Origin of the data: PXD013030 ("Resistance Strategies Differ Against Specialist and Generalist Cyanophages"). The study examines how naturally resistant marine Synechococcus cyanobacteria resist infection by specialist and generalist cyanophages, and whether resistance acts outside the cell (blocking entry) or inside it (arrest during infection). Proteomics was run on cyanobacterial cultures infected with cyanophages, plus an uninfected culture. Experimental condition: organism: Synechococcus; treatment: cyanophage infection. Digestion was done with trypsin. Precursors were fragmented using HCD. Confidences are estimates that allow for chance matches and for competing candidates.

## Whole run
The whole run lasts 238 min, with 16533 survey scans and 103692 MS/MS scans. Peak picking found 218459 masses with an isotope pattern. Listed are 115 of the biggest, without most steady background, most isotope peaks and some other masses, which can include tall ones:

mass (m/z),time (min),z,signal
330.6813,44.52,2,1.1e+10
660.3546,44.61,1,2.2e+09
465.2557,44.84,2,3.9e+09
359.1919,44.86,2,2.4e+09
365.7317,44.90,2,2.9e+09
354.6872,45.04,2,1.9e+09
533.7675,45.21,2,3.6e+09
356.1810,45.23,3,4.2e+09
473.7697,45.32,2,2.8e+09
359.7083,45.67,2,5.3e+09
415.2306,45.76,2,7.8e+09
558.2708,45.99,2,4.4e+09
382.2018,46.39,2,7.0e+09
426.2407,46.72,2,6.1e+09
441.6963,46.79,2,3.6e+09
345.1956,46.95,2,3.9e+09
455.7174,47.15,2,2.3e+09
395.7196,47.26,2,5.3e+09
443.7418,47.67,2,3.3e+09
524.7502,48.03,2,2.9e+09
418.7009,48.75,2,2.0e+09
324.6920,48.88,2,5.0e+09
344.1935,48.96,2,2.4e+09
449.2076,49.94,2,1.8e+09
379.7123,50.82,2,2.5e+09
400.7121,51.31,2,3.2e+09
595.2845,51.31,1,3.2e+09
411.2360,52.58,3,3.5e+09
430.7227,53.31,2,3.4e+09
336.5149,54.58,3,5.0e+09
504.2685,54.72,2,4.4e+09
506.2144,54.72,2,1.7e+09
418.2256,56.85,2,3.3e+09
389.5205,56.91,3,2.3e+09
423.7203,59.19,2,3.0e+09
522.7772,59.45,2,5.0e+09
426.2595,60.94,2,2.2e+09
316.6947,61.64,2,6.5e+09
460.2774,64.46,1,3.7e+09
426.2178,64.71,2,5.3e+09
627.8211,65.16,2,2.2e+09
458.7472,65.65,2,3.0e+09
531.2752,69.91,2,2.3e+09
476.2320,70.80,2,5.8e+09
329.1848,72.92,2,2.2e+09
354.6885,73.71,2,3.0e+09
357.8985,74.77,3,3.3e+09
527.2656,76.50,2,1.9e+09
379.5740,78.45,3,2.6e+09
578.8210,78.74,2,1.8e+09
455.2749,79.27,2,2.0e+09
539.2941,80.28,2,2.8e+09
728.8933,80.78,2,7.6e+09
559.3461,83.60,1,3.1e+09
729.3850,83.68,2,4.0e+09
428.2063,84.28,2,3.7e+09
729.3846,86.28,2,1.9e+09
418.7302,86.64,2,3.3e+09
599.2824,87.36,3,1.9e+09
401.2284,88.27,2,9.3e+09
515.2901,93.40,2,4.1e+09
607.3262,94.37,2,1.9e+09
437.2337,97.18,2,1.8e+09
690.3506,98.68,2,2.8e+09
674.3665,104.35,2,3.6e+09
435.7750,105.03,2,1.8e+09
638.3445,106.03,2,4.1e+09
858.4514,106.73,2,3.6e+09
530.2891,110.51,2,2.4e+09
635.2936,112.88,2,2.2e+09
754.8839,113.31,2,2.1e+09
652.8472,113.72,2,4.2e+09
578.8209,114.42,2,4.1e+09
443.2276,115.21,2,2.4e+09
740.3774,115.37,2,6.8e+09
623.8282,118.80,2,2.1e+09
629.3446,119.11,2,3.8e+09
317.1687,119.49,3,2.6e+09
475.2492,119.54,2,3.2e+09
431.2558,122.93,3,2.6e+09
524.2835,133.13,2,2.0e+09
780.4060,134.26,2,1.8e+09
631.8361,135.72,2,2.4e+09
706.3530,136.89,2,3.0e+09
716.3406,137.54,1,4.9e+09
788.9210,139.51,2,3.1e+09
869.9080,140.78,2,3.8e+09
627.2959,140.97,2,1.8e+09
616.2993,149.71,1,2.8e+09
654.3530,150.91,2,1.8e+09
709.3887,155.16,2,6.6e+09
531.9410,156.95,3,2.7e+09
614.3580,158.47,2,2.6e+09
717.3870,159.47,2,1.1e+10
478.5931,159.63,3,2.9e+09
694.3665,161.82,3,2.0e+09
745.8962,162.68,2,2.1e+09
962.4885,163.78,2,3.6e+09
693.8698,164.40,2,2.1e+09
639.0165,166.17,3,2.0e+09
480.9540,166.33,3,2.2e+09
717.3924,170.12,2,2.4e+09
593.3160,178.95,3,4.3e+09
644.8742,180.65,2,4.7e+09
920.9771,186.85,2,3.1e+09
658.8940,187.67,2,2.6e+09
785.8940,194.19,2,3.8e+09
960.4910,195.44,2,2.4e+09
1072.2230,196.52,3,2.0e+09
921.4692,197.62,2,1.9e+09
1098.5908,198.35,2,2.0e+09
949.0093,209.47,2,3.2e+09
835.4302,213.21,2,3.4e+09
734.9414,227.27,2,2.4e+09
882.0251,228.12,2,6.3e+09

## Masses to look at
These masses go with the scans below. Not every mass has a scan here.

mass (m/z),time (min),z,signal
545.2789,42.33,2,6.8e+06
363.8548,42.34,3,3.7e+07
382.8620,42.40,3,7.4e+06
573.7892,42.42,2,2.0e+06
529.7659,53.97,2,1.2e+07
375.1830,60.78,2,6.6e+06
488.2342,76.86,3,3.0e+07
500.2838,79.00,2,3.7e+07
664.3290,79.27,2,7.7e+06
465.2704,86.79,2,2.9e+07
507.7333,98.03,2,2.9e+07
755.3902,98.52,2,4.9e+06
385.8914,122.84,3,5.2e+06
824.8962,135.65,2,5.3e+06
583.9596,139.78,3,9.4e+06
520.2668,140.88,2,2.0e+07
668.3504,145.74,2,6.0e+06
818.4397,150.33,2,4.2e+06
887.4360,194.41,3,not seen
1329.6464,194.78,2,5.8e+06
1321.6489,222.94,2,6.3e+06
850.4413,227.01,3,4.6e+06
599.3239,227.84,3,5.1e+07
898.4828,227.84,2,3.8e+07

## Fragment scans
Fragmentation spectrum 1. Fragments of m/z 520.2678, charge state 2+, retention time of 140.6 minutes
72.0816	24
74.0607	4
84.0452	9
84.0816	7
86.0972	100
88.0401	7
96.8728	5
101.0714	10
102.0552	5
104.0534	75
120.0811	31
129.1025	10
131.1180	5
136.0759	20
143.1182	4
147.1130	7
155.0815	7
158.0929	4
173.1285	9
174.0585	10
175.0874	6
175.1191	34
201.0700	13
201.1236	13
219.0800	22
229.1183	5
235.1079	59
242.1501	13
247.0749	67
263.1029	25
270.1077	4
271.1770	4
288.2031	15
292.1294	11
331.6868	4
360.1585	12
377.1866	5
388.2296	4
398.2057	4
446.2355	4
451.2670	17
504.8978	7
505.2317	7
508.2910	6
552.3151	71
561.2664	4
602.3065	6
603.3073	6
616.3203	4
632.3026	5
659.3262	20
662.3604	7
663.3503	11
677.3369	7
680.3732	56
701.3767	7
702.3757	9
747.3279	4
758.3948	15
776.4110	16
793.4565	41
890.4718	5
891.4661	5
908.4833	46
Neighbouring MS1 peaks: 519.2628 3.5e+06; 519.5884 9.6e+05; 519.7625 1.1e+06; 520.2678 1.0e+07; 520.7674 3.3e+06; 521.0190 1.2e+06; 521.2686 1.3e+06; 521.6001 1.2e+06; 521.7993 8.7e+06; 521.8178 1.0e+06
Identified fragments: 175.1191 is y_1; 288.2031 is y_2; 451.2670 is y_3; 552.3151 is y_4; 680.3732 is y_5; 793.4565 is y_6; 908.4833 is y_7; 247.0749 is b_2; 360.1585 is b_3; 158.0929 is y_1-NH3; 271.1770 is y_2-NH3; 662.3604 is y_5-H2O; 663.3503 is y_5-NH3; 331.6868 is y_5-H2O^2; 388.2296 is y_6-H2O^2; 890.4718 is y_7-H2O; 891.4661 is y_7-NH3; 446.2355 is y_7-NH3^2; 219.0800 is a_2; 201.1236 is int DL-CO; 229.1183 is int DL; 242.1501 is int LQ; 74.0607 is immonium T; 84.0452 is immonium Q-NH3; 86.0972 is immonium L/I; 88.0401 is immonium D; 101.0714 is immonium Q; 104.0534 is immonium M; 136.0759 is immonium Y
First choice: MDLQTYIR (very high, 99%)

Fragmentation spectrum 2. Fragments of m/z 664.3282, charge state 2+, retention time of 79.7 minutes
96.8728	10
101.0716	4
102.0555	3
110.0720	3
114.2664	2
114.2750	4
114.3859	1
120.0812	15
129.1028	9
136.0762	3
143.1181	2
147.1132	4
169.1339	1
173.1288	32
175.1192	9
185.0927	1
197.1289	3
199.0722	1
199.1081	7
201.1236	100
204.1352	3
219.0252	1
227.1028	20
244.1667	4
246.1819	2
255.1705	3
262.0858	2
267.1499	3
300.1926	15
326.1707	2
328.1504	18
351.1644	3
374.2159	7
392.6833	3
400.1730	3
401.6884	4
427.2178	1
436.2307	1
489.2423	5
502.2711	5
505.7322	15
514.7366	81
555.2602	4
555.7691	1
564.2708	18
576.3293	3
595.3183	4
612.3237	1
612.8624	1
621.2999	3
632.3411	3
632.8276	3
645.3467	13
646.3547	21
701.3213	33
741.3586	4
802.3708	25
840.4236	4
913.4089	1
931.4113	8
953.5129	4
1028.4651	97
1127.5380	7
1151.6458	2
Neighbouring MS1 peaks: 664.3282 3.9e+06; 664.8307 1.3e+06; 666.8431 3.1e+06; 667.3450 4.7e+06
Identified fragments: 175.1192 is y_1; 374.2159 is y_3; 489.2423 is y_4; 701.3213 is y_6; 351.1644 is y_6^2; 802.3708 is y_7; 401.6884 is y_7^2; 931.4113 is y_8; 1028.4651 is y_9; 514.7366 is y_9^2; 1127.5380 is y_10; 564.2708 is y_10^2; 201.1236 is b_2; 300.1926 is b_3; 392.6833 is y_7-H2O^2; 913.4089 is y_8-H2O; 505.7322 is y_9-H2O^2; 555.2602 is y_10-H2O^2; 173.1288 is a_2; 169.1339 is int VP-CO; 197.1289 is int VP; 199.1081 is int TP; 227.1028 is int PE; 326.1707 is int VPE; 328.1504 is int PET; 427.2178 is int VPET; 101.0716 is immonium Q; 102.0555 is immonium E
First choice: TVVPETPDDAQR (very high, 99%)

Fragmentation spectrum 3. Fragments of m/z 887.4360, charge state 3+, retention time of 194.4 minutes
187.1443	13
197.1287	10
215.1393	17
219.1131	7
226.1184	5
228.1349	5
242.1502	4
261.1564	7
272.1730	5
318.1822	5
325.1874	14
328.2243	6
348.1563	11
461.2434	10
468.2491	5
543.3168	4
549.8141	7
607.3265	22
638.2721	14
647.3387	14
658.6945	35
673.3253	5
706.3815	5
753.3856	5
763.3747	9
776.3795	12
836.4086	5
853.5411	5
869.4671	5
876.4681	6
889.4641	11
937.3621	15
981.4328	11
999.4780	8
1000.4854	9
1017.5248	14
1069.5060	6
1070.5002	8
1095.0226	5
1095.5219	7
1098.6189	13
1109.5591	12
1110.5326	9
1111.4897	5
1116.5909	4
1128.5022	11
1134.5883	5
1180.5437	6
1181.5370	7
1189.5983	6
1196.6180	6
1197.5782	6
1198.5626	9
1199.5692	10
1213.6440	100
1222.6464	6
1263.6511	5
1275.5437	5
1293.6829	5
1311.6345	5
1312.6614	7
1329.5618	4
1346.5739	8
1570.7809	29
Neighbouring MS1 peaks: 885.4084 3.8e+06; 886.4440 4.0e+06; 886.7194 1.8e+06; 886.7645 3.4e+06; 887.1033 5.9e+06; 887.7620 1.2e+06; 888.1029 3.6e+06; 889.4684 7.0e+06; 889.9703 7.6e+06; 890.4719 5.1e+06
Identified fragments: 261.1564 is y_2; 647.3387 is y_6; 776.3795 is y_7; 889.4641 is y_8; 1017.5248 is y_9; 1116.5909 is y_10; 1213.6440 is y_11; 607.3265 is y_11^2; 215.1393 is b_2; 328.2243 is b_3; 543.3168 is b_5; 706.3815 is b_6; 981.4328 is b_8; 1128.5022 is b_9; 1275.5437 is b_10; 1346.5739 is b_11; 1196.6180 is y_11-NH3; 197.1287 is b_2-H2O; 1111.4897 is b_9-NH3; 1329.5618 is b_11-NH3; 187.1443 is a_2; 228.1349 is int IN; 242.1502 is int QL; 325.1874 is int PVQ
First choice: TLINTYC(cam)DFM(ox)AVPVQLEGETVNK via the M+2 peak (very high, 99%)

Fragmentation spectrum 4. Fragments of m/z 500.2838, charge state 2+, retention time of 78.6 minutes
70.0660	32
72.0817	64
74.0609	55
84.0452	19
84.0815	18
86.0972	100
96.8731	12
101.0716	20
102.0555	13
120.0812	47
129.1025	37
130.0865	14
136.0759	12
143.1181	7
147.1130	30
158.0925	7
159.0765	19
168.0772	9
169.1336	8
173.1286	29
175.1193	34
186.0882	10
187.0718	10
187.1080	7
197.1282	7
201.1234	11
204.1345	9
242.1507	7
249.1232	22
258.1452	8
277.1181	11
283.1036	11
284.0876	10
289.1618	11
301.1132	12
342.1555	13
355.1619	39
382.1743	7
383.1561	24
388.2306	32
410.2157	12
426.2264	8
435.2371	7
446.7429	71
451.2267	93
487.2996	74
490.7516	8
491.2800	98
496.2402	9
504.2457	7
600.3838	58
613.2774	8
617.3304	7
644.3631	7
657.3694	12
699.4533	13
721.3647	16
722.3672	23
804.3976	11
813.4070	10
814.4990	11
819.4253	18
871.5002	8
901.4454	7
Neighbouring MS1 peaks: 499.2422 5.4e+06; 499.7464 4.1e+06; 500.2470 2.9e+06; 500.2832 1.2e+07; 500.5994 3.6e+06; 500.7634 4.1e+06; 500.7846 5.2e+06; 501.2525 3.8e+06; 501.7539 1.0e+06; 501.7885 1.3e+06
Identified fragments: 175.1193 is y_1; 289.1618 is y_2; 388.2306 is y_3; 487.2996 is y_4; 600.3838 is y_5; 699.4533 is y_6; 871.5002 is y_8; 186.0882 is b_2; 301.1132 is b_3; 168.0772 is b_2-H2O; 283.1036 is b_3-H2O; 284.0876 is b_3-NH3; 382.1743 is b_4-H2O; 383.1561 is b_4-NH3; 496.2402 is b_5-NH3; 101.0716 is a_1; 158.0925 is a_2; 491.2800 is precursor-H2O^2; 72.0817 is immonium V; 84.0452 is immonium Q-NH3; 86.0972 is immonium L/I
First choice: QGDVIVVNR (very high, 99%)

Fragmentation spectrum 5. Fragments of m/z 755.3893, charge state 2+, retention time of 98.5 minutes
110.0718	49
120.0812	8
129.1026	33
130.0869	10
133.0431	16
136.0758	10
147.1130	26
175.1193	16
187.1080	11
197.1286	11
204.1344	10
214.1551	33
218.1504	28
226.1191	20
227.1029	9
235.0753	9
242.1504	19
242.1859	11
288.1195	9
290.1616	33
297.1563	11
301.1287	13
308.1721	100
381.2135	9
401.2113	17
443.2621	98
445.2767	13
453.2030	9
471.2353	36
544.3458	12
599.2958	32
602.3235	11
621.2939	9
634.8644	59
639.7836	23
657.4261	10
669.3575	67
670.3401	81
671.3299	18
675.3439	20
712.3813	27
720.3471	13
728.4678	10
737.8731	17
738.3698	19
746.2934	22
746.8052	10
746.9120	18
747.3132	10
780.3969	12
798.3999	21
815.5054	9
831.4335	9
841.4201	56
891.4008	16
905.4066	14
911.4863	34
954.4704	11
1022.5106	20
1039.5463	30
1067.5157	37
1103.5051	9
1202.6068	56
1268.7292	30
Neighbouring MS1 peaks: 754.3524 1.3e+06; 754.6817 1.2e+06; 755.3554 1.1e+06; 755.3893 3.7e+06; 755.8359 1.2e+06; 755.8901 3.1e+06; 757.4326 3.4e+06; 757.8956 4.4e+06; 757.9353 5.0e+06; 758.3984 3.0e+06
Identified fragments: 147.1130 is y_1; 218.1504 is y_2; 443.2621 is y_4; 669.3575 is y_6; 798.3999 is y_7; 911.4863 is y_8; 1039.5463 is y_9; 1202.6068 is y_10; 670.3401 is y_11^2; 308.1721 is b_3; 471.2353 is b_4; 599.2958 is b_5; 712.3813 is b_6; 841.4201 is b_7; 1067.5157 is b_9; 129.1026 is y_1-H2O; 130.0869 is y_1-NH3; 780.3969 is y_7-H2O; 1022.5106 is y_9-NH3; 290.1616 is b_3-H2O; 214.1551 is int QL-CO; 226.1191 is int PQ; 227.1029 is int EP; 242.1504 is int QL; 297.1563 is int PQA; 301.1287 is int HY; 110.0718 is immonium H; 136.0758 is immonium Y
First choice: GLHYQLEPEPQAK (very high, 99%)

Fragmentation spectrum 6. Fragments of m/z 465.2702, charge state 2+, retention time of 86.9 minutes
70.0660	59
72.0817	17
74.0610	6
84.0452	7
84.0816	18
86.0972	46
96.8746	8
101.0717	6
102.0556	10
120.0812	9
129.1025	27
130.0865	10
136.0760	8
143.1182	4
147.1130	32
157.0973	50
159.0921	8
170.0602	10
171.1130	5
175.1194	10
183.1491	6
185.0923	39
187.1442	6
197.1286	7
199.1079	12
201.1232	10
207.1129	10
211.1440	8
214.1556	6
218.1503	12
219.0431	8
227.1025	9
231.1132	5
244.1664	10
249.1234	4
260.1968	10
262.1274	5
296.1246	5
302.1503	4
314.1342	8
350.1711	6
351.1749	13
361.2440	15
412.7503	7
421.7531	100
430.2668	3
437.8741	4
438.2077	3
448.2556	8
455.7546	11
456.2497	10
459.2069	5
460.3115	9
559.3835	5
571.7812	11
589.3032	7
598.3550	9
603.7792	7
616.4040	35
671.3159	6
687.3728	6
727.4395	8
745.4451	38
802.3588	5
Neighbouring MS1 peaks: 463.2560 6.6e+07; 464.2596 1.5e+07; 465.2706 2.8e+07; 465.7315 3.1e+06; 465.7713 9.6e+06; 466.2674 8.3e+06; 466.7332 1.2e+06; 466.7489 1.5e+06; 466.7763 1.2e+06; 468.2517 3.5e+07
Identified fragments: 147.1130 is y_1; 260.1968 is y_2; 361.2440 is y_3; 460.3115 is y_4; 559.3835 is y_5; 616.4040 is y_6; 745.4451 is y_7; 421.7531 is y_8^2; 185.0923 is b_2; 314.1342 is b_3; 129.1025 is y_1-H2O; 130.0865 is y_1-NH3; 727.4395 is y_7-H2O; 412.7503 is y_8-H2O^2; 296.1246 is b_3-H2O; 157.0973 is a_2; 199.1079 is int PE-CO; 201.1232 is int VT; 227.1025 is int PE; 70.0660 is immonium P; 72.0817 is immonium V; 74.0610 is immonium T; 84.0452 is immonium E-H2O; 84.0816 is immonium K-NH3; 86.0972 is immonium L/I; 102.0556 is immonium E
First choice: SPEGVVTLK (very high, 99%)

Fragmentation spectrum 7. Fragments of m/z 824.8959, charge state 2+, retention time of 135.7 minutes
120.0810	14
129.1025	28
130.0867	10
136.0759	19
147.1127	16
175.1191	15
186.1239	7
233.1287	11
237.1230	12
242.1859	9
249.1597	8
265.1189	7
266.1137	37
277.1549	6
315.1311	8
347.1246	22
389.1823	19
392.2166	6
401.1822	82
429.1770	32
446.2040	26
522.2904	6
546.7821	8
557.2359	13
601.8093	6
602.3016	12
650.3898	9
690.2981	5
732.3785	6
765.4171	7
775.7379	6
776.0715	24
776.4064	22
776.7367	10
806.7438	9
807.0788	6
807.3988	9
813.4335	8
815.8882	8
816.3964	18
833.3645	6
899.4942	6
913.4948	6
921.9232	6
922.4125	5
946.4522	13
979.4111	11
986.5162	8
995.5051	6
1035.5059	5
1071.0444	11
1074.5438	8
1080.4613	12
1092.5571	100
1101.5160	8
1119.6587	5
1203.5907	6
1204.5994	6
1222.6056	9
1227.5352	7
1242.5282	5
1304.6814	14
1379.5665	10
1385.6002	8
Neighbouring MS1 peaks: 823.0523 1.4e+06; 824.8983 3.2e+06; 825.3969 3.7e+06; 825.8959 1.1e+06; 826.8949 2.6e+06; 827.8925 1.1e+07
Identified fragments: 147.1127 is y_1; 522.2904 is y_4; 650.3898 is y_5; 765.4171 is y_6; 995.5051 is y_8; 1092.5571 is y_9; 546.7821 is y_9^2; 266.1137 is b_3; 429.1770 is b_4; 557.2359 is b_5; 1242.5282 is b_11; 129.1025 is y_1-H2O; 130.0867 is y_1-NH3; 242.1859 is y_2-H2O; 1074.5438 is y_9-H2O; 1203.5907 is y_10-NH3; 601.8093 is y_10-H2O^2; 602.3016 is y_10-NH3^2; 401.1822 is a_4; 815.8882 is precursor-H2O^2; 389.1823 is int PYQ; 446.2040 is int GPYQ; 120.0810 is immonium F; 136.0759 is immonium Y; 1204.5994 is y_10-NH3 isotope
First choice: (pyro)-QGPYQPTEDKDFLK (very high, 99%)

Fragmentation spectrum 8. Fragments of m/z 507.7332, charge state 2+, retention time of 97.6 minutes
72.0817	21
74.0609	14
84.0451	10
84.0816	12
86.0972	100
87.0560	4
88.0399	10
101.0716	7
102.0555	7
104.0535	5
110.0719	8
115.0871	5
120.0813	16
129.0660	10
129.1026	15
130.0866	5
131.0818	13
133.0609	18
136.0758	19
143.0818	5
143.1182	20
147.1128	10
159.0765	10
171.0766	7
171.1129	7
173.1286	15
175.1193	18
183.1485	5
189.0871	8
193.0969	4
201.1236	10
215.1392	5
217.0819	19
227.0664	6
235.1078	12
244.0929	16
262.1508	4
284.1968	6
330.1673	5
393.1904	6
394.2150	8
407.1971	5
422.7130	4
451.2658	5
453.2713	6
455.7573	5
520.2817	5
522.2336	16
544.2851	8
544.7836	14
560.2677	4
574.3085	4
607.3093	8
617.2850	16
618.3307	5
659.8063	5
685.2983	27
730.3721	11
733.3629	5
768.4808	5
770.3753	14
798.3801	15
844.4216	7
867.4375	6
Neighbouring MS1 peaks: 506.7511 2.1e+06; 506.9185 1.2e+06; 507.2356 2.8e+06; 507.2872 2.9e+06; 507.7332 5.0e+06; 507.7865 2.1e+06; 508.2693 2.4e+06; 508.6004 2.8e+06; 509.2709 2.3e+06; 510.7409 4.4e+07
Identified fragments: 175.1193 is y_1; 262.1508 is y_2; 393.1904 is y_3; 522.2336 is y_4; 685.2983 is y_5; 798.3801 is y_6; 217.0819 is b_2; 330.1673 is b_3; 74.0609 is a_1; 189.0871 is a_2; 84.0451 is immonium E-H2O; 86.0972 is immonium L/I; 88.0399 is immonium D; 102.0555 is immonium E; 104.0535 is immonium M; 136.0758 is immonium Y
First choice: TDLYEMSR (very high, 99%)

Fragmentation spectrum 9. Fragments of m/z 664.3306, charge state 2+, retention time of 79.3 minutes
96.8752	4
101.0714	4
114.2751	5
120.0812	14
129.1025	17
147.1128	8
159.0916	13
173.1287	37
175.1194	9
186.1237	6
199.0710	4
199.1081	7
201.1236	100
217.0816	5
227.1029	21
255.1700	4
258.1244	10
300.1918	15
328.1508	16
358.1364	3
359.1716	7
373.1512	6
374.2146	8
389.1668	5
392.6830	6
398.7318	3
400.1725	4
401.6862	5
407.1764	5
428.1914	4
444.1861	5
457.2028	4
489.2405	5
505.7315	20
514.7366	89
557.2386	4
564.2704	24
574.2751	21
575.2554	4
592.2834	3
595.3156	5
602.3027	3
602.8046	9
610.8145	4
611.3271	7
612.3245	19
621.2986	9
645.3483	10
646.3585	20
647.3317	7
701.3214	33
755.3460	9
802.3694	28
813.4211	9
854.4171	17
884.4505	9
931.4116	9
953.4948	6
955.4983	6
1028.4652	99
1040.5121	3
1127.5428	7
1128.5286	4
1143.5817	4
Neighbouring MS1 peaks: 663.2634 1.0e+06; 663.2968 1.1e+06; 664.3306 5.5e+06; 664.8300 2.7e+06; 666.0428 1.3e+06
Same precursor as scan 2 and at about the same time. The peaks in common include that scan's y_6, y_7, y_7^2, y_8, y_9, y_9^2, y_10 and y_10^2.
Identified fragments: 175.1194 is y_1; 374.2146 is y_3; 489.2405 is y_4; 701.3214 is y_6; 802.3694 is y_7; 401.6862 is y_7^2; 931.4116 is y_8; 1028.4652 is y_9; 514.7366 is y_9^2; 1127.5428 is y_10; 564.2704 is y_10^2; 201.1236 is b_2; 300.1918 is b_3; 392.6830 is y_7-H2O^2; 457.2028 is y_8-H2O^2; 505.7315 is y_9-H2O^2; 173.1287 is a_2; 199.1081 is int TP; 227.1029 is int PE; 328.1508 is int PET; 101.0714 is immonium Q
First choice: TVVPETPDDAQR (very high, 99%)
Likely also present: ADWAAGSLSHGQK, 2+, precursor 664.32. Ions: 147.1128 is y_1; 373.1512 is b_3; 444.1861 is b_4; 813.4211 is y_8; 955.4983 is y_10

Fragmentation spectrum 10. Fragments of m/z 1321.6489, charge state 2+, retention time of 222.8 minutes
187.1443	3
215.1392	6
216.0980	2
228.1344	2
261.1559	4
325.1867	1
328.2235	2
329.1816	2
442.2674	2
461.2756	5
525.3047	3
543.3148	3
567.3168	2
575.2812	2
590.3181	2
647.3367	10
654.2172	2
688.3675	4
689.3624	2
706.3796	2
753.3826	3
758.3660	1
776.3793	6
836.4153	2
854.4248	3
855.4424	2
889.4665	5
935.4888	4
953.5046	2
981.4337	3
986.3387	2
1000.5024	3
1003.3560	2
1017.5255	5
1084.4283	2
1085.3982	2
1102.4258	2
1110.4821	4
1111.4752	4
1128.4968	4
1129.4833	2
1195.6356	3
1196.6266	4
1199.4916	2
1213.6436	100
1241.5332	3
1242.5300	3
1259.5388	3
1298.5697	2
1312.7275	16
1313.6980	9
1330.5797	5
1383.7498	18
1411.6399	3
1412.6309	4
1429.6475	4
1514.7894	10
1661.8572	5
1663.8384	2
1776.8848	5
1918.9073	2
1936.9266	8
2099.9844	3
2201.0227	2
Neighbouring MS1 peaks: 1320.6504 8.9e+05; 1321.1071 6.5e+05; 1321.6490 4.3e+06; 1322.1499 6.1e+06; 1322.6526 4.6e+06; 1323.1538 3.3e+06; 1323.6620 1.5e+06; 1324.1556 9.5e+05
Identified fragments: 261.1559 is y_2; 461.2756 is y_4; 590.3181 is y_5; 647.3367 is y_6; 776.3793 is y_7; 889.4665 is y_8; 1017.5255 is y_9; 1213.6436 is y_11; 1312.7275 is y_12; 1383.7498 is y_13; 1514.7894 is y_14; 1661.8572 is y_15; 1776.8848 is y_16; 1936.9266 is y_17; 2099.9844 is y_18; 2201.0227 is y_19; 215.1392 is b_2; 328.2235 is b_3; 442.2674 is b_4; 543.3148 is b_5; 706.3796 is b_6; 981.4337 is b_8; 1128.4968 is b_9; 1259.5388 is b_10; 1330.5797 is b_11; 1429.6475 is b_12; 758.3660 is y_7-H2O; 1000.5024 is y_9-NH3; 1195.6356 is y_11-H2O; 1196.6266 is y_11-NH3; 1918.9073 is y_17-H2O; 525.3047 is b_5-H2O; 688.3675 is b_6-H2O; 1110.4821 is b_9-H2O; 1111.4752 is b_9-NH3; 1241.5332 is b_10-H2O; 1242.5300 is b_10-NH3; 1411.6399 is b_12-H2O; 1412.6309 is b_12-NH3; 187.1443 is a_2; 216.0980 is int NT; 228.1344 is int IN; 325.1867 is int PVQ; 329.1816 is int INT; 567.3168 is int PVQLE
First choice: TLINTYC(cam)DFMAVPVQLEGETVNK (very high, 99%)

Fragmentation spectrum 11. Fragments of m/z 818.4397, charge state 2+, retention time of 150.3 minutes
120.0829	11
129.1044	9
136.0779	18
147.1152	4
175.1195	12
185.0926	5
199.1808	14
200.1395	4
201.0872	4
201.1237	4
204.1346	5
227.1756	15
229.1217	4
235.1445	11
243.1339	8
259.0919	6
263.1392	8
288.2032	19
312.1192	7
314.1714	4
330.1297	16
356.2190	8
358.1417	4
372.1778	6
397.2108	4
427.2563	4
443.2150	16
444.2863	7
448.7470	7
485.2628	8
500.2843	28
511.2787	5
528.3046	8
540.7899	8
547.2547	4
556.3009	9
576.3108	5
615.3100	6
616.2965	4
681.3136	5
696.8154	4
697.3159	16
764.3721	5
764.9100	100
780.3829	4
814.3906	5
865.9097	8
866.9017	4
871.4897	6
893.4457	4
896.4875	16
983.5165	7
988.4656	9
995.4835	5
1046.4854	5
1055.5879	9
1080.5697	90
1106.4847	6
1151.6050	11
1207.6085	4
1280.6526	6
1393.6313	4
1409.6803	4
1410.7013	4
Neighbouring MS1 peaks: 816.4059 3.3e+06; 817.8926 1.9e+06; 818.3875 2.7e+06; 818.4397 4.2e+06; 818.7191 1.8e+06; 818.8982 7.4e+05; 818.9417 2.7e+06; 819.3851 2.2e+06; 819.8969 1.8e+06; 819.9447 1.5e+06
Identified fragments: 175.1195 is y_1; 288.2032 is y_2; 500.2843 is y_4; 615.3100 is y_5; 896.4875 is y_8; 448.7470 is y_8^2; 983.5165 is y_9; 1080.5697 is y_10; 540.7899 is y_10^2; 1151.6050 is y_11; 576.3108 is y_11^2; 1280.6526 is y_12; 1409.6803 is y_13; 227.1756 is b_2; 356.2190 is b_3; 485.2628 is b_4; 556.3009 is b_5; 199.1808 is a_2; 528.3046 is a_5; 185.0926 is int PS; 201.0872 is int EA; 243.1339 is int LE; 259.0919 is int EE; 312.1192 is int EEA-H2O; 330.1297 is int EEA; 372.1778 is int LEE; 397.2108 is int PALD; 443.2150 is int LEEA
First choice: LLEEAPSPALDPDLR (high, 90%)

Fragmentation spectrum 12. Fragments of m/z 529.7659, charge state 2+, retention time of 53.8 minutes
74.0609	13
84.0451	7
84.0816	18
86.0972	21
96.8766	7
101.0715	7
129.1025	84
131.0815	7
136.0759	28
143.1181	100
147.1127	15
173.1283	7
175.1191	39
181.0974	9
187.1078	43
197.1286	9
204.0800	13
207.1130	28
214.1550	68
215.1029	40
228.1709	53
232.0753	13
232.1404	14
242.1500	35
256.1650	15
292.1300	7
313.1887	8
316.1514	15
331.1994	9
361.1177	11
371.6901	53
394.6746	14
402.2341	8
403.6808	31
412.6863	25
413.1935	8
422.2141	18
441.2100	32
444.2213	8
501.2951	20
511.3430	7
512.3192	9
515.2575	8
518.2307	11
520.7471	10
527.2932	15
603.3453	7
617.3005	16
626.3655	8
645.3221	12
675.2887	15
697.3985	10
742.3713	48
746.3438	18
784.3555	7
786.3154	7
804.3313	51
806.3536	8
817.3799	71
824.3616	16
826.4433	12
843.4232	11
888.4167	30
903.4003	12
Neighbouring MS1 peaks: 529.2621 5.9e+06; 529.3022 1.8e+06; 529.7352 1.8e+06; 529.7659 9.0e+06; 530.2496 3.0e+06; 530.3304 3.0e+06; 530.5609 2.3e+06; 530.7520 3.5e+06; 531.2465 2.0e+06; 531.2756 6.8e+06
Identified fragments: 175.1191 is y_1; 518.2307 is y_4; 617.3005 is y_5; 746.3438 is y_6; 817.3799 is y_7; 888.4167 is y_8; 242.1500 is b_2; 313.1887 is b_3; 143.1181 is a_1; 214.1550 is a_2; 84.0451 is immonium E-H2O; 86.0972 is immonium L/I
First choice: (cam)-LAAEVNNDR (moderate, 80%)

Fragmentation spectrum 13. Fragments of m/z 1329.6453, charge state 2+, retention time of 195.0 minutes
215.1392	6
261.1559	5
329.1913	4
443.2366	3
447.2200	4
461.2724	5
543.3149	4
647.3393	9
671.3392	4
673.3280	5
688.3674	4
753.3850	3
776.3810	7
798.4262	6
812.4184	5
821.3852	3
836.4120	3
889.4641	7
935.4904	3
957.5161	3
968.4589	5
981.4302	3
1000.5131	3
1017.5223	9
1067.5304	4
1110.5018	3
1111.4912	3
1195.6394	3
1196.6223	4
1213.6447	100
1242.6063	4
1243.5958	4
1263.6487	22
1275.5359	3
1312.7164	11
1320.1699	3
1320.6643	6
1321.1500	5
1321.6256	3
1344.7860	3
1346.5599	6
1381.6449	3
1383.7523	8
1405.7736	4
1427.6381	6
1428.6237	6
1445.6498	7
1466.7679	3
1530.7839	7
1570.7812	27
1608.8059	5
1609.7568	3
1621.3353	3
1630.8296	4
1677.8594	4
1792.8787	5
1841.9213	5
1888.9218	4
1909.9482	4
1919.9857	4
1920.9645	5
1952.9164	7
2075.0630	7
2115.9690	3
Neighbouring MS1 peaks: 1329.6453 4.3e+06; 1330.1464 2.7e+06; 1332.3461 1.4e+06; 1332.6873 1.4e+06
Against scan 10, this peptide measures about 15.99 Da heavier. Shared peaks include that scan's y_4, y_6, y_7, y_8, y_9, y_11, y_12 and y_13. Shifted by that mass: that scan's b_10 to 1275.5359, b_12 to 1445.6498, y_14 to 1530.7839, y_15 to 1677.8594, y_16 to 1792.8787.
Identified fragments: 261.1559 is y_2; 461.2724 is y_4; 647.3393 is y_6; 776.3810 is y_7; 889.4641 is y_8; 1017.5223 is y_9; 1213.6447 is y_11; 1312.7164 is y_12; 1383.7523 is y_13; 1530.7839 is y_14; 1677.8594 is y_15; 1792.8787 is y_16; 1952.9164 is y_17; 2115.9690 is y_18; 215.1392 is b_2; 543.3149 is b_5; 981.4302 is b_8; 1275.5359 is b_10; 1445.6498 is b_12; 1195.6394 is y_11-H2O; 1196.6223 is y_11-NH3; 1888.9218 is y_17-CH4SO; 688.3674 is b_6-H2O; 1110.5018 is b_9-H2O; 1111.4912 is b_9-NH3; 1381.6449 is b_12-CH4SO; 1427.6381 is b_12-H2O; 1428.6237 is b_12-NH3
First choice: TLINTYC(cam)DFM(ox)AVPVQLEGETVNK (very high, 99%)

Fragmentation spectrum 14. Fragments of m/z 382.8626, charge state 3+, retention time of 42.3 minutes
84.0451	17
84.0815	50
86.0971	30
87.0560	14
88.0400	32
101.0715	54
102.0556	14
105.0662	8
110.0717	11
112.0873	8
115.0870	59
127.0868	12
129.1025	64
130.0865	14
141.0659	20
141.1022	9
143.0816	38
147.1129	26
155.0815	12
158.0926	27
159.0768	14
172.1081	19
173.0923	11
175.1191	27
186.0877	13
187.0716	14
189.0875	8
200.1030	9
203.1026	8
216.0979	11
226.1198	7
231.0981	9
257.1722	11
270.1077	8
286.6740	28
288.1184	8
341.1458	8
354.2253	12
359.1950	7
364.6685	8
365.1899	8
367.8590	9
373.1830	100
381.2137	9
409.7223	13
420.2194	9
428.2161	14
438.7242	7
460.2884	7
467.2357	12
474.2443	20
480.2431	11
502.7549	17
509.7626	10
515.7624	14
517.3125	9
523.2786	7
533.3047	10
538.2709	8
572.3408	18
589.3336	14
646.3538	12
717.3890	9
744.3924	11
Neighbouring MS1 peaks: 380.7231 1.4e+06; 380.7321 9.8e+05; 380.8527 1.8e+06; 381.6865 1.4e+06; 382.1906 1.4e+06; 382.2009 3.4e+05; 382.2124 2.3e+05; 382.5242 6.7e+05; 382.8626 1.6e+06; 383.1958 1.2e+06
Identified fragments: -
First choice: no confident match

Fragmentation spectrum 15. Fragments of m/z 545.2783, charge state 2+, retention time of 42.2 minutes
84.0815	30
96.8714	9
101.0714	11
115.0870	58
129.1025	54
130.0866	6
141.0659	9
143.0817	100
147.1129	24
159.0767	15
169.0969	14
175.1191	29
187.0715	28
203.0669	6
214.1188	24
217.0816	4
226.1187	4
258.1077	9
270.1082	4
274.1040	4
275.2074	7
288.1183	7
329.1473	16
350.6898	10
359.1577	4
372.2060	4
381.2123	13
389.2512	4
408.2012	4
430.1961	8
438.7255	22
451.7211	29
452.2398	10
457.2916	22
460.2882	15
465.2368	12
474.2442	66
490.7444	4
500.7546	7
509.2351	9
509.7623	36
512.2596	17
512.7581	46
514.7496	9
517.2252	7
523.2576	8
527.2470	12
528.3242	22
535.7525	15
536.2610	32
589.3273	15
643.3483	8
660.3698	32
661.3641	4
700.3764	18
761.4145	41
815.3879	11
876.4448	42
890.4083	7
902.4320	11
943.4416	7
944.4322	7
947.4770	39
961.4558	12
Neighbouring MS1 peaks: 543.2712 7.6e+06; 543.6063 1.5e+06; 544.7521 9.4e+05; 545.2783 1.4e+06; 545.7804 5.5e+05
Identified fragments: 147.1129 is y_1; 275.2074 is y_2; 389.2512 is y_3; 460.2882 is y_4; 589.3273 is y_5; 660.3698 is y_6; 761.4145 is y_7; 381.2123 is y_7^2; 876.4448 is y_8; 438.7255 is y_8^2; 947.4770 is y_9; 474.2442 is y_9^2; 509.7623 is y_10^2; 143.0817 is b_2; 214.1188 is b_3; 329.1473 is b_4; 430.1961 is b_5; 943.4416 is b_10; 129.1025 is y_1-H2O; 130.0866 is y_1-NH3; 643.3483 is y_6-NH3; 372.2060 is y_7-H2O^2; 465.2368 is y_9-H2O^2; 500.7546 is y_10-H2O^2; 115.0870 is a_2; 159.0767 is int AD-CO; 187.0715 is int AD; 217.0816 is int DT; 258.1077 is int AAD; 270.1082 is int ADT-H2O; 288.1183 is int ADT; 359.1577 is int AADT; 84.0815 is immonium K-NH3
First choice: AAADTAEANKK (high, 90%)

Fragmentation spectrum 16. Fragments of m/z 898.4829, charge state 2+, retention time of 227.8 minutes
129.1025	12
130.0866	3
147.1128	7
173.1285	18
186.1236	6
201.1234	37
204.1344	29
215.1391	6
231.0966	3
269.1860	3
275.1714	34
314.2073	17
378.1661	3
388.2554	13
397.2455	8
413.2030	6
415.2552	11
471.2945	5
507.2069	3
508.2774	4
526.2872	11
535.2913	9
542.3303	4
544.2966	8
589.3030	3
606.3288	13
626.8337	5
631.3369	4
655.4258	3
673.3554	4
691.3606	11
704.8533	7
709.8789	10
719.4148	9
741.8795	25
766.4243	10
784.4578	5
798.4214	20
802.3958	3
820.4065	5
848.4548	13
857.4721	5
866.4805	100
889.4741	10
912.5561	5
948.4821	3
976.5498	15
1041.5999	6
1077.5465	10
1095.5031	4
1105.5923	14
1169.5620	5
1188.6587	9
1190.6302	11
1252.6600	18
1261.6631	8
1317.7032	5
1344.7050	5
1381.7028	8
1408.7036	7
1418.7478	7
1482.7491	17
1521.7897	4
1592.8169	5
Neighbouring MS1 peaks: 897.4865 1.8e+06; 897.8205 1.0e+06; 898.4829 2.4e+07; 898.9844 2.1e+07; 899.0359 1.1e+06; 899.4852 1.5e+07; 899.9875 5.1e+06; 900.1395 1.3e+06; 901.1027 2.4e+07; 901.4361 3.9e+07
Identified fragments: 147.1128 is y_1; 204.1344 is y_2; 275.1714 is y_3; 388.2554 is y_4; 535.2913 is y_5; 606.3288 is y_6; 719.4148 is y_7; 848.4548 is y_8; 976.5498 is y_9; 1105.5923 is y_10; 1252.6600 is y_11; 626.8337 is y_11^2; 1381.7028 is y_12; 1482.7491 is y_13; 741.8795 is y_13^2; 798.4214 is y_14^2; 201.1234 is b_2; 314.2073 is b_3; 415.2552 is b_4; 544.2966 is b_5; 691.3606 is b_6; 820.4065 is b_7; 1077.5465 is b_9; 1190.6302 is b_10; 1261.6631 is b_11; 631.3369 is b_11^2; 1408.7036 is b_12; 704.8533 is b_12^2; 1521.7897 is b_13; 1592.8169 is b_14; 129.1025 is y_1-H2O; 130.0866 is y_1-NH3; 186.1236 is y_2-H2O; 471.2945 is y_5-CH4SO; 542.3303 is y_6-CH4SO; 589.3030 is y_6-NH3; 784.4578 is y_8-CH4SO; 912.5561 is y_9-CH4SO; 1041.5999 is y_10-CH4SO; 1188.6587 is y_11-CH4SO; 1317.7032 is y_12-CH4SO; 1418.7478 is y_13-CH4SO; 709.8789 is y_13-CH4SO^2; 766.4243 is y_14-CH4SO^2; 397.2455 is b_4-H2O; 526.2872 is b_5-H2O; 673.3554 is b_6-H2O; 802.3958 is b_7-H2O; 1344.7050 is b_12-CH4SO; 173.1285 is a_2; 866.4805 is precursor-CH4SO^2; 889.4741 is precursor-H2O^2; 215.1391 is int IT; 231.0966 is int TE; 378.1661 is int TEF; 507.2069 is int TEFE
First choice: SLITEFEKELAM(ox)IAGK (very high, 99%)

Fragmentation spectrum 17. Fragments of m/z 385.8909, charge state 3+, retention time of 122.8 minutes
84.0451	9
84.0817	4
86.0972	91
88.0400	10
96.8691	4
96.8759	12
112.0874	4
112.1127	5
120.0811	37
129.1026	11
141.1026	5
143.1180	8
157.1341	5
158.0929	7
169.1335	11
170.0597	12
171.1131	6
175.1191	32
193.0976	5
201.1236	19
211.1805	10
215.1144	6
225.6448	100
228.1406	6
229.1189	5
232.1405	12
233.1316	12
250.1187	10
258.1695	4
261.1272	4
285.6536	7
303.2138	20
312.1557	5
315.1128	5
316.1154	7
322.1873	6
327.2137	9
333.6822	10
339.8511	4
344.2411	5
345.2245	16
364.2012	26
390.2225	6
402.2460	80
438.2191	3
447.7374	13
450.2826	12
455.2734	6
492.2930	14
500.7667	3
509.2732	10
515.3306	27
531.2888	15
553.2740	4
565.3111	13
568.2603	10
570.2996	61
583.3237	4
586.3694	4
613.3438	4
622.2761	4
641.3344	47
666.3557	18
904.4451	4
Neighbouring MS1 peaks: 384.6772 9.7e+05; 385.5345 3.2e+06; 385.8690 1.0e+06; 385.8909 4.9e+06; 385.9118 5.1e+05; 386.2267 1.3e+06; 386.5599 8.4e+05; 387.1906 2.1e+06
Identified fragments: 175.1191 is y_1; 232.1405 is y_2; 345.2245 is y_3; 402.2460 is y_4; 515.3306 is y_5; 258.1695 is y_5^2; 586.3694 is y_6; 327.2137 is b_3; 455.2734 is b_4; 228.1406 is b_4^2; 570.2996 is b_5; 285.6536 is b_5^2; 641.3344 is b_6; 158.0929 is y_1-NH3; 215.1144 is y_2-NH3; 553.2740 is b_5-NH3; 613.3438 is a_6; 143.1180 is int GL-CO; 171.1131 is int GL; 84.0451 is immonium Q-NH3; 86.0972 is immonium L/I; 88.0400 is immonium D; 112.0874 is immonium R-NH3
First choice: RGLQDALGLGR (very high, 99%)

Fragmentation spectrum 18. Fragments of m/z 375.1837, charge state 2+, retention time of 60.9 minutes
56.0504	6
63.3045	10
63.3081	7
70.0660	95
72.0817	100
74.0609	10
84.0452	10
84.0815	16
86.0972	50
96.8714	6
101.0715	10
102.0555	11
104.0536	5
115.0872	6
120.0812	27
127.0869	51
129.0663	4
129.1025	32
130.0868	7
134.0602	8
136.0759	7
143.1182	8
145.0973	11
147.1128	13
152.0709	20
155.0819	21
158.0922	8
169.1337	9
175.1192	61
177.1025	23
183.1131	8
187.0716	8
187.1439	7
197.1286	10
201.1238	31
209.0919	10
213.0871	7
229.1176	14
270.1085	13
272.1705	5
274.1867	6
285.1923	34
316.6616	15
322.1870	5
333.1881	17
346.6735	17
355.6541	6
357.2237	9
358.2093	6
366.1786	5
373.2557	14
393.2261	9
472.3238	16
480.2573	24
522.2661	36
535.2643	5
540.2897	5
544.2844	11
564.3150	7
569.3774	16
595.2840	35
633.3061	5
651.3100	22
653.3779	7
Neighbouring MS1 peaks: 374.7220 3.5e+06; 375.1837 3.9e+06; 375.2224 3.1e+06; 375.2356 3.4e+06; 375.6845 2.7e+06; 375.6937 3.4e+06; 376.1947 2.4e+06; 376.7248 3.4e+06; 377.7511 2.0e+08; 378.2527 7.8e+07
Identified fragments: 175.1192 is y_1; 333.1881 is y_3; 480.2573 is y_4; 595.2840 is y_5; 346.6735 is y_6^2; 155.0819 is b_2; 270.1085 is b_3; 158.0922 is y_1-NH3; 127.0869 is a_2; 366.1786 is precursor-H2O^2; 70.0660 is immonium P; 120.0812 is immonium F
First choice: GPDFSAR (very high, 98%)

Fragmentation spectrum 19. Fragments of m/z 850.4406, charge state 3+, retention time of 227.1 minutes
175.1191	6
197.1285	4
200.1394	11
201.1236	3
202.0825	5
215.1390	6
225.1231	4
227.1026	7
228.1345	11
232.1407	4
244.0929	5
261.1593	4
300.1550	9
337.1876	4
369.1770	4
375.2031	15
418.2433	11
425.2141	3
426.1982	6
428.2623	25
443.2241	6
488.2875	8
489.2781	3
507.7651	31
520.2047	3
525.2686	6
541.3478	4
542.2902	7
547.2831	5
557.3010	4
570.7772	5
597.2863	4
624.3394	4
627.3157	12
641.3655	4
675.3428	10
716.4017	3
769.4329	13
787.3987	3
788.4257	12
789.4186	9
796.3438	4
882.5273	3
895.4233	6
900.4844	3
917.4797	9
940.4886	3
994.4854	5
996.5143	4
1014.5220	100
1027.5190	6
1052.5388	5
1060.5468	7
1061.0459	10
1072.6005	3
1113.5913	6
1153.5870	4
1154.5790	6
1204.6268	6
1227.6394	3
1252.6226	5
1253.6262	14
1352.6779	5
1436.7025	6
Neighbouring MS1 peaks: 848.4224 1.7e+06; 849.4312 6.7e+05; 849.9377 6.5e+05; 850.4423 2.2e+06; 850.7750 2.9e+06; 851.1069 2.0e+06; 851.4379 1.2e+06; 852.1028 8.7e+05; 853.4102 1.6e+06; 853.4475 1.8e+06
Identified fragments: 175.1191 is y_1; 418.2433 is y_4; 547.2831 is y_5; 675.3428 is y_6; 788.4257 is y_7; 917.4797 is y_8; 1014.5220 is y_9; 507.7651 is y_9^2; 1113.5913 is y_10; 557.3010 is y_10^2; 202.0825 is b_2; 443.2241 is b_5; 542.2902 is b_6; 641.3655 is b_7; 1436.7025 is b_13; 996.5143 is y_9-H2O; 425.2141 is b_5-H2O; 426.1982 is b_5-NH3; 525.2686 is b_6-NH3; 624.3394 is b_7-NH3; 787.3987 is b_8-NH3; 900.4844 is b_9-NH3; 197.1285 is int VP; 227.1026 is int PE; 244.0929 is int EN; 261.1593 is int LF; 520.2047 is int FENE; 597.2863 is int PEIQE
First choice: SNAGLVVYLFENEVPEIQEGSVR (high, 90%)

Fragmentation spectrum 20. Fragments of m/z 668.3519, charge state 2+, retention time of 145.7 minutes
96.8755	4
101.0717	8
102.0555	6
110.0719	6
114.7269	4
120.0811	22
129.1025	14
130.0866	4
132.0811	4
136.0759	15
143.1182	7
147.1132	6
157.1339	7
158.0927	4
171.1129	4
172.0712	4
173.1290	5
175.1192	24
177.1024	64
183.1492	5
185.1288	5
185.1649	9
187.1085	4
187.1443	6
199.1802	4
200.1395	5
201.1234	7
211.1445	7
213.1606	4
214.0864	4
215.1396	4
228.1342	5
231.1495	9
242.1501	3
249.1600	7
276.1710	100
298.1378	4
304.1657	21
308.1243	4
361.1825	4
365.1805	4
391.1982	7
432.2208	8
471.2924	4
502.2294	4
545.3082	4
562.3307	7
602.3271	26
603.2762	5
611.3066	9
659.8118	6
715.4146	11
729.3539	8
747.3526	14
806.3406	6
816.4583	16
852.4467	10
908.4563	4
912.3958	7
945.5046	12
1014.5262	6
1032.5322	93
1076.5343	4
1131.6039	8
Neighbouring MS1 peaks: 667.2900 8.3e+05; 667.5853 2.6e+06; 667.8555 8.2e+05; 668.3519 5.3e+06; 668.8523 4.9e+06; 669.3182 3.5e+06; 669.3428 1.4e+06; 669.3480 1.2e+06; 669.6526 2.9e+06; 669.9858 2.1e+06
Identified fragments: 175.1192 is y_1; 361.1825 is y_3; 432.2208 is y_4; 545.3082 is y_5; 602.3271 is y_6; 715.4146 is y_7; 816.4583 is y_8; 945.5046 is y_9; 1032.5322 is y_10; 1131.6039 is y_11; 304.1657 is b_2; 391.1982 is b_3; 158.0927 is y_1-NH3; 1014.5262 is y_10-H2O; 502.2294 is b_4-H2O; 603.2762 is b_5-H2O; 177.1024 is a_1; 276.1710 is a_2; 143.1182 is int LG-CO; 157.1339 is int LA-CO; 171.1129 is int LG; 185.1288 is int LA; 187.1085 is int VS; 187.1443 is int TL-CO; 215.1396 is int TL; 242.1501 is int GLA; 102.0555 is immonium E; 120.0811 is immonium F
First choice: (cam)-FVSETLGLAADR (high, 85%)

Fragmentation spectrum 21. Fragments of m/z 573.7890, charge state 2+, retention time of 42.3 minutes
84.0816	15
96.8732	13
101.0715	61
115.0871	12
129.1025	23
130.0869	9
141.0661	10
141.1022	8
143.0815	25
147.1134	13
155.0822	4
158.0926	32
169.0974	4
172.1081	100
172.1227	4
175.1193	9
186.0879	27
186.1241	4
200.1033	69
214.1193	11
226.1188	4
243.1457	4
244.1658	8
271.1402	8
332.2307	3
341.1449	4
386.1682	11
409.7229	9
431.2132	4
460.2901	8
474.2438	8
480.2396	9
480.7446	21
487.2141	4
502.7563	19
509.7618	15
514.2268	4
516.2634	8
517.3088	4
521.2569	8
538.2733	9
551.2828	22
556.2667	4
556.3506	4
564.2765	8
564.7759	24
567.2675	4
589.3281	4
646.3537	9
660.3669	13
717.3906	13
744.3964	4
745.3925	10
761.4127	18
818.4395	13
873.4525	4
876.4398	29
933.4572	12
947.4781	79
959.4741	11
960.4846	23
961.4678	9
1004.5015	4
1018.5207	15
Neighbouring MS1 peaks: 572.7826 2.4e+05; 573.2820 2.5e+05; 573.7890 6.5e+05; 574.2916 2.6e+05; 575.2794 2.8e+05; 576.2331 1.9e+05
Against scan 15, the neutral mass is about 57.02 Da heavier. Recurring here: scan 15's y_4, y_5, y_6, y_7, y_8, y_9, y_9^2 and y_10^2. Moved by the same mass: that scan's b_2 to 200.1033, b_3 to 271.1402, b_4 to 386.1682, b_5 to 487.2141.
Identified fragments: 147.1134 is y_1; 460.2901 is y_4; 589.3281 is y_5; 660.3669 is y_6; 761.4127 is y_7; 876.4398 is y_8; 947.4781 is y_9; 474.2438 is y_9^2; 1018.5207 is y_10; 509.7618 is y_10^2; 200.1033 is b_2; 271.1402 is b_3; 386.1682 is b_4; 487.2141 is b_5; 129.1025 is y_1-H2O; 130.0869 is y_1-NH3; 744.3964 is y_7-NH3; 101.0715 is a_1; 172.1081 is a_2; 243.1457 is a_3; 115.0871 is int AA-CO; 143.0815 is int AA; 158.0926 is int AN-CO; 186.0879 is int AN; 84.0816 is immonium K-NH3
First choice: (cam)-AAADTAEANKK (moderate, 70%)

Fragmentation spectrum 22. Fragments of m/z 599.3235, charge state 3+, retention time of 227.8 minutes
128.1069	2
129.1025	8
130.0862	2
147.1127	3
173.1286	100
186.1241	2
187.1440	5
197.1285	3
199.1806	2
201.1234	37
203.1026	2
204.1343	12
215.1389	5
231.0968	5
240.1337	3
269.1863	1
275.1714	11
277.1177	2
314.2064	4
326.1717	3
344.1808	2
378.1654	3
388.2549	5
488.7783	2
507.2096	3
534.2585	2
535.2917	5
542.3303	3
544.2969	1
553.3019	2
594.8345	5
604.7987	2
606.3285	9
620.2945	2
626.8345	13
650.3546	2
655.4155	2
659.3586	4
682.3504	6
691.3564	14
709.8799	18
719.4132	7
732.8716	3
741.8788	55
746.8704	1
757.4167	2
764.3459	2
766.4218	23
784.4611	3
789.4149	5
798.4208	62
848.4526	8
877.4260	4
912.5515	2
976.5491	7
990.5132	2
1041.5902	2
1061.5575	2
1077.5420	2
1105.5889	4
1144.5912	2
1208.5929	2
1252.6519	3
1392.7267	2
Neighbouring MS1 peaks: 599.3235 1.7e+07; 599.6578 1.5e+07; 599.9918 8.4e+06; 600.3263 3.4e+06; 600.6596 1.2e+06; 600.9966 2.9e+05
The same neutral mass as scan 16, at another charge and at about the same time. Recurring here: scan 16's y_7, y_8, y_9, y_10, y_11, y_11^2, y_13^2 and y_14^2.
Identified fragments: 147.1127 is y_1; 204.1343 is y_2; 275.1714 is y_3; 388.2549 is y_4; 535.2917 is y_5; 606.3285 is y_6; 719.4132 is y_7; 848.4526 is y_8; 976.5491 is y_9; 488.7783 is y_9^2; 1105.5889 is y_10; 553.3019 is y_10^2; 1252.6519 is y_11; 626.8345 is y_11^2; 741.8788 is y_13^2; 798.4208 is y_14^2; 201.1234 is b_2; 314.2064 is b_3; 544.2969 is b_5; 1077.5420 is b_9; 129.1025 is y_1-H2O; 130.0862 is y_1-NH3; 186.1241 is y_2-H2O; 542.3303 is y_6-CH4SO; 655.4155 is y_7-CH4SO; 784.4611 is y_8-CH4SO; 912.5515 is y_9-CH4SO; 1041.5902 is y_10-CH4SO; 594.8345 is y_11-CH4SO^2; 682.3504 is y_12-H2O^2; 709.8799 is y_13-CH4SO^2; 732.8716 is y_13-H2O^2; 766.4218 is y_14-CH4SO^2; 789.4149 is y_14-H2O^2; 173.1286 is a_2; 187.1440 is int IT-CO; 197.1285 is int IT-H2O; 203.1026 is int TE-CO; 215.1389 is int IT; 231.0968 is int TE; 277.1177 is int EF; 326.1717 is int ITE-H2O; 344.1808 is int ITE; 378.1654 is int TEF; 507.2096 is int TEFE; 534.2585 is int EFEK
First choice: SLITEFEKELAM(ox)IAGK (very high, 99%)

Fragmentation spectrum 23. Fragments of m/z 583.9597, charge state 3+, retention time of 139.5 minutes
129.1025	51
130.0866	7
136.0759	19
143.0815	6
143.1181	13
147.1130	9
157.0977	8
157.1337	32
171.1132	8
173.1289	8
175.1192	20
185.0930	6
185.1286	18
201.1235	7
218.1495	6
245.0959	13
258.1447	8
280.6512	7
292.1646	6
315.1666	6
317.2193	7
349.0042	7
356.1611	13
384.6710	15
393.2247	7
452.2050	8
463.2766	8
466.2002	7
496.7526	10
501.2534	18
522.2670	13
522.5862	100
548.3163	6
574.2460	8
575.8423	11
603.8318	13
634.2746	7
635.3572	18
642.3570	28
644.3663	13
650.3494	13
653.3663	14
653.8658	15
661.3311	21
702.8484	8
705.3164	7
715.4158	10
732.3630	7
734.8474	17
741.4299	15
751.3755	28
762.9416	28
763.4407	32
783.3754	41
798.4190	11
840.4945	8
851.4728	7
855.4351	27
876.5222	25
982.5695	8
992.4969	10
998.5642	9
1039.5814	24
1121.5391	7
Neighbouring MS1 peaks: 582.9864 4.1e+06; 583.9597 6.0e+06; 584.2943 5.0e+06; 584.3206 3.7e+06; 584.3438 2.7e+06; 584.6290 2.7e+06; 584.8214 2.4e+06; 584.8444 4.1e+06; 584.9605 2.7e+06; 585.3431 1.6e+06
Identified fragments: 175.1192 is y_1; 393.2247 is y_3; 522.2670 is y_4; 635.3572 is y_5; 798.4190 is y_6; 855.4351 is y_7; 992.4969 is y_8; 496.7526 is y_8^2; 1121.5391 is y_9; 661.3311 is y_11^2; 734.8474 is y_12^2; 783.3754 is y_13^2; 522.5862 is y_13^3; 185.1286 is b_2; 702.8484 is y_12-CH4SO^2; 751.3755 is y_13-CH4SO^2; 157.1337 is a_2; 136.0759 is immonium Y
First choice: LAPM(ox)TVEHGYLEFAR (very high, 98%)

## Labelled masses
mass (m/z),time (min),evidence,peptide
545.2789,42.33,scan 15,AAADTAEANKK
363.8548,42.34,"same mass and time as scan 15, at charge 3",AAADTAEANKK
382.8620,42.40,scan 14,unknown
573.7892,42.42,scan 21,(cam)-AAADTAEANKK (uncertain)
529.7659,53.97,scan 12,(cam)-LAAEVNNDR (uncertain)
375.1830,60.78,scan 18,GPDFSAR
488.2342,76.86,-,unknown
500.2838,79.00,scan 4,QGDVIVVNR
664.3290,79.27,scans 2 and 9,TVVPETPDDAQR
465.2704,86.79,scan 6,SPEGVVTLK
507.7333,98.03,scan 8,TDLYEMSR
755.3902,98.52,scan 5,GLHYQLEPEPQAK
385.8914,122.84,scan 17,RGLQDALGLGR
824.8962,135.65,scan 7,(pyro)-QGPYQPTEDKDFLK
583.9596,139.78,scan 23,LAPM(ox)TVEHGYLEFAR
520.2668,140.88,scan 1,MDLQTYIR
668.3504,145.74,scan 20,(cam)-FVSETLGLAADR
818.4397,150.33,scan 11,LLEEAPSPALDPDLR
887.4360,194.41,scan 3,TLINTYC(cam)DFM(ox)AVPVQLEGETVNK via the M+2 peak
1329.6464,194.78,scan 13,TLINTYC(cam)DFM(ox)AVPVQLEGETVNK
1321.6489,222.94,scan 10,TLINTYC(cam)DFMAVPVQLEGETVNK
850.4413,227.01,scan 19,SNAGLVVYLFENEVPEIQEGSVR
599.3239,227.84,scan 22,SLITEFEKELAM(ox)IAGK
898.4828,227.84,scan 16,SLITEFEKELAM(ox)IAGK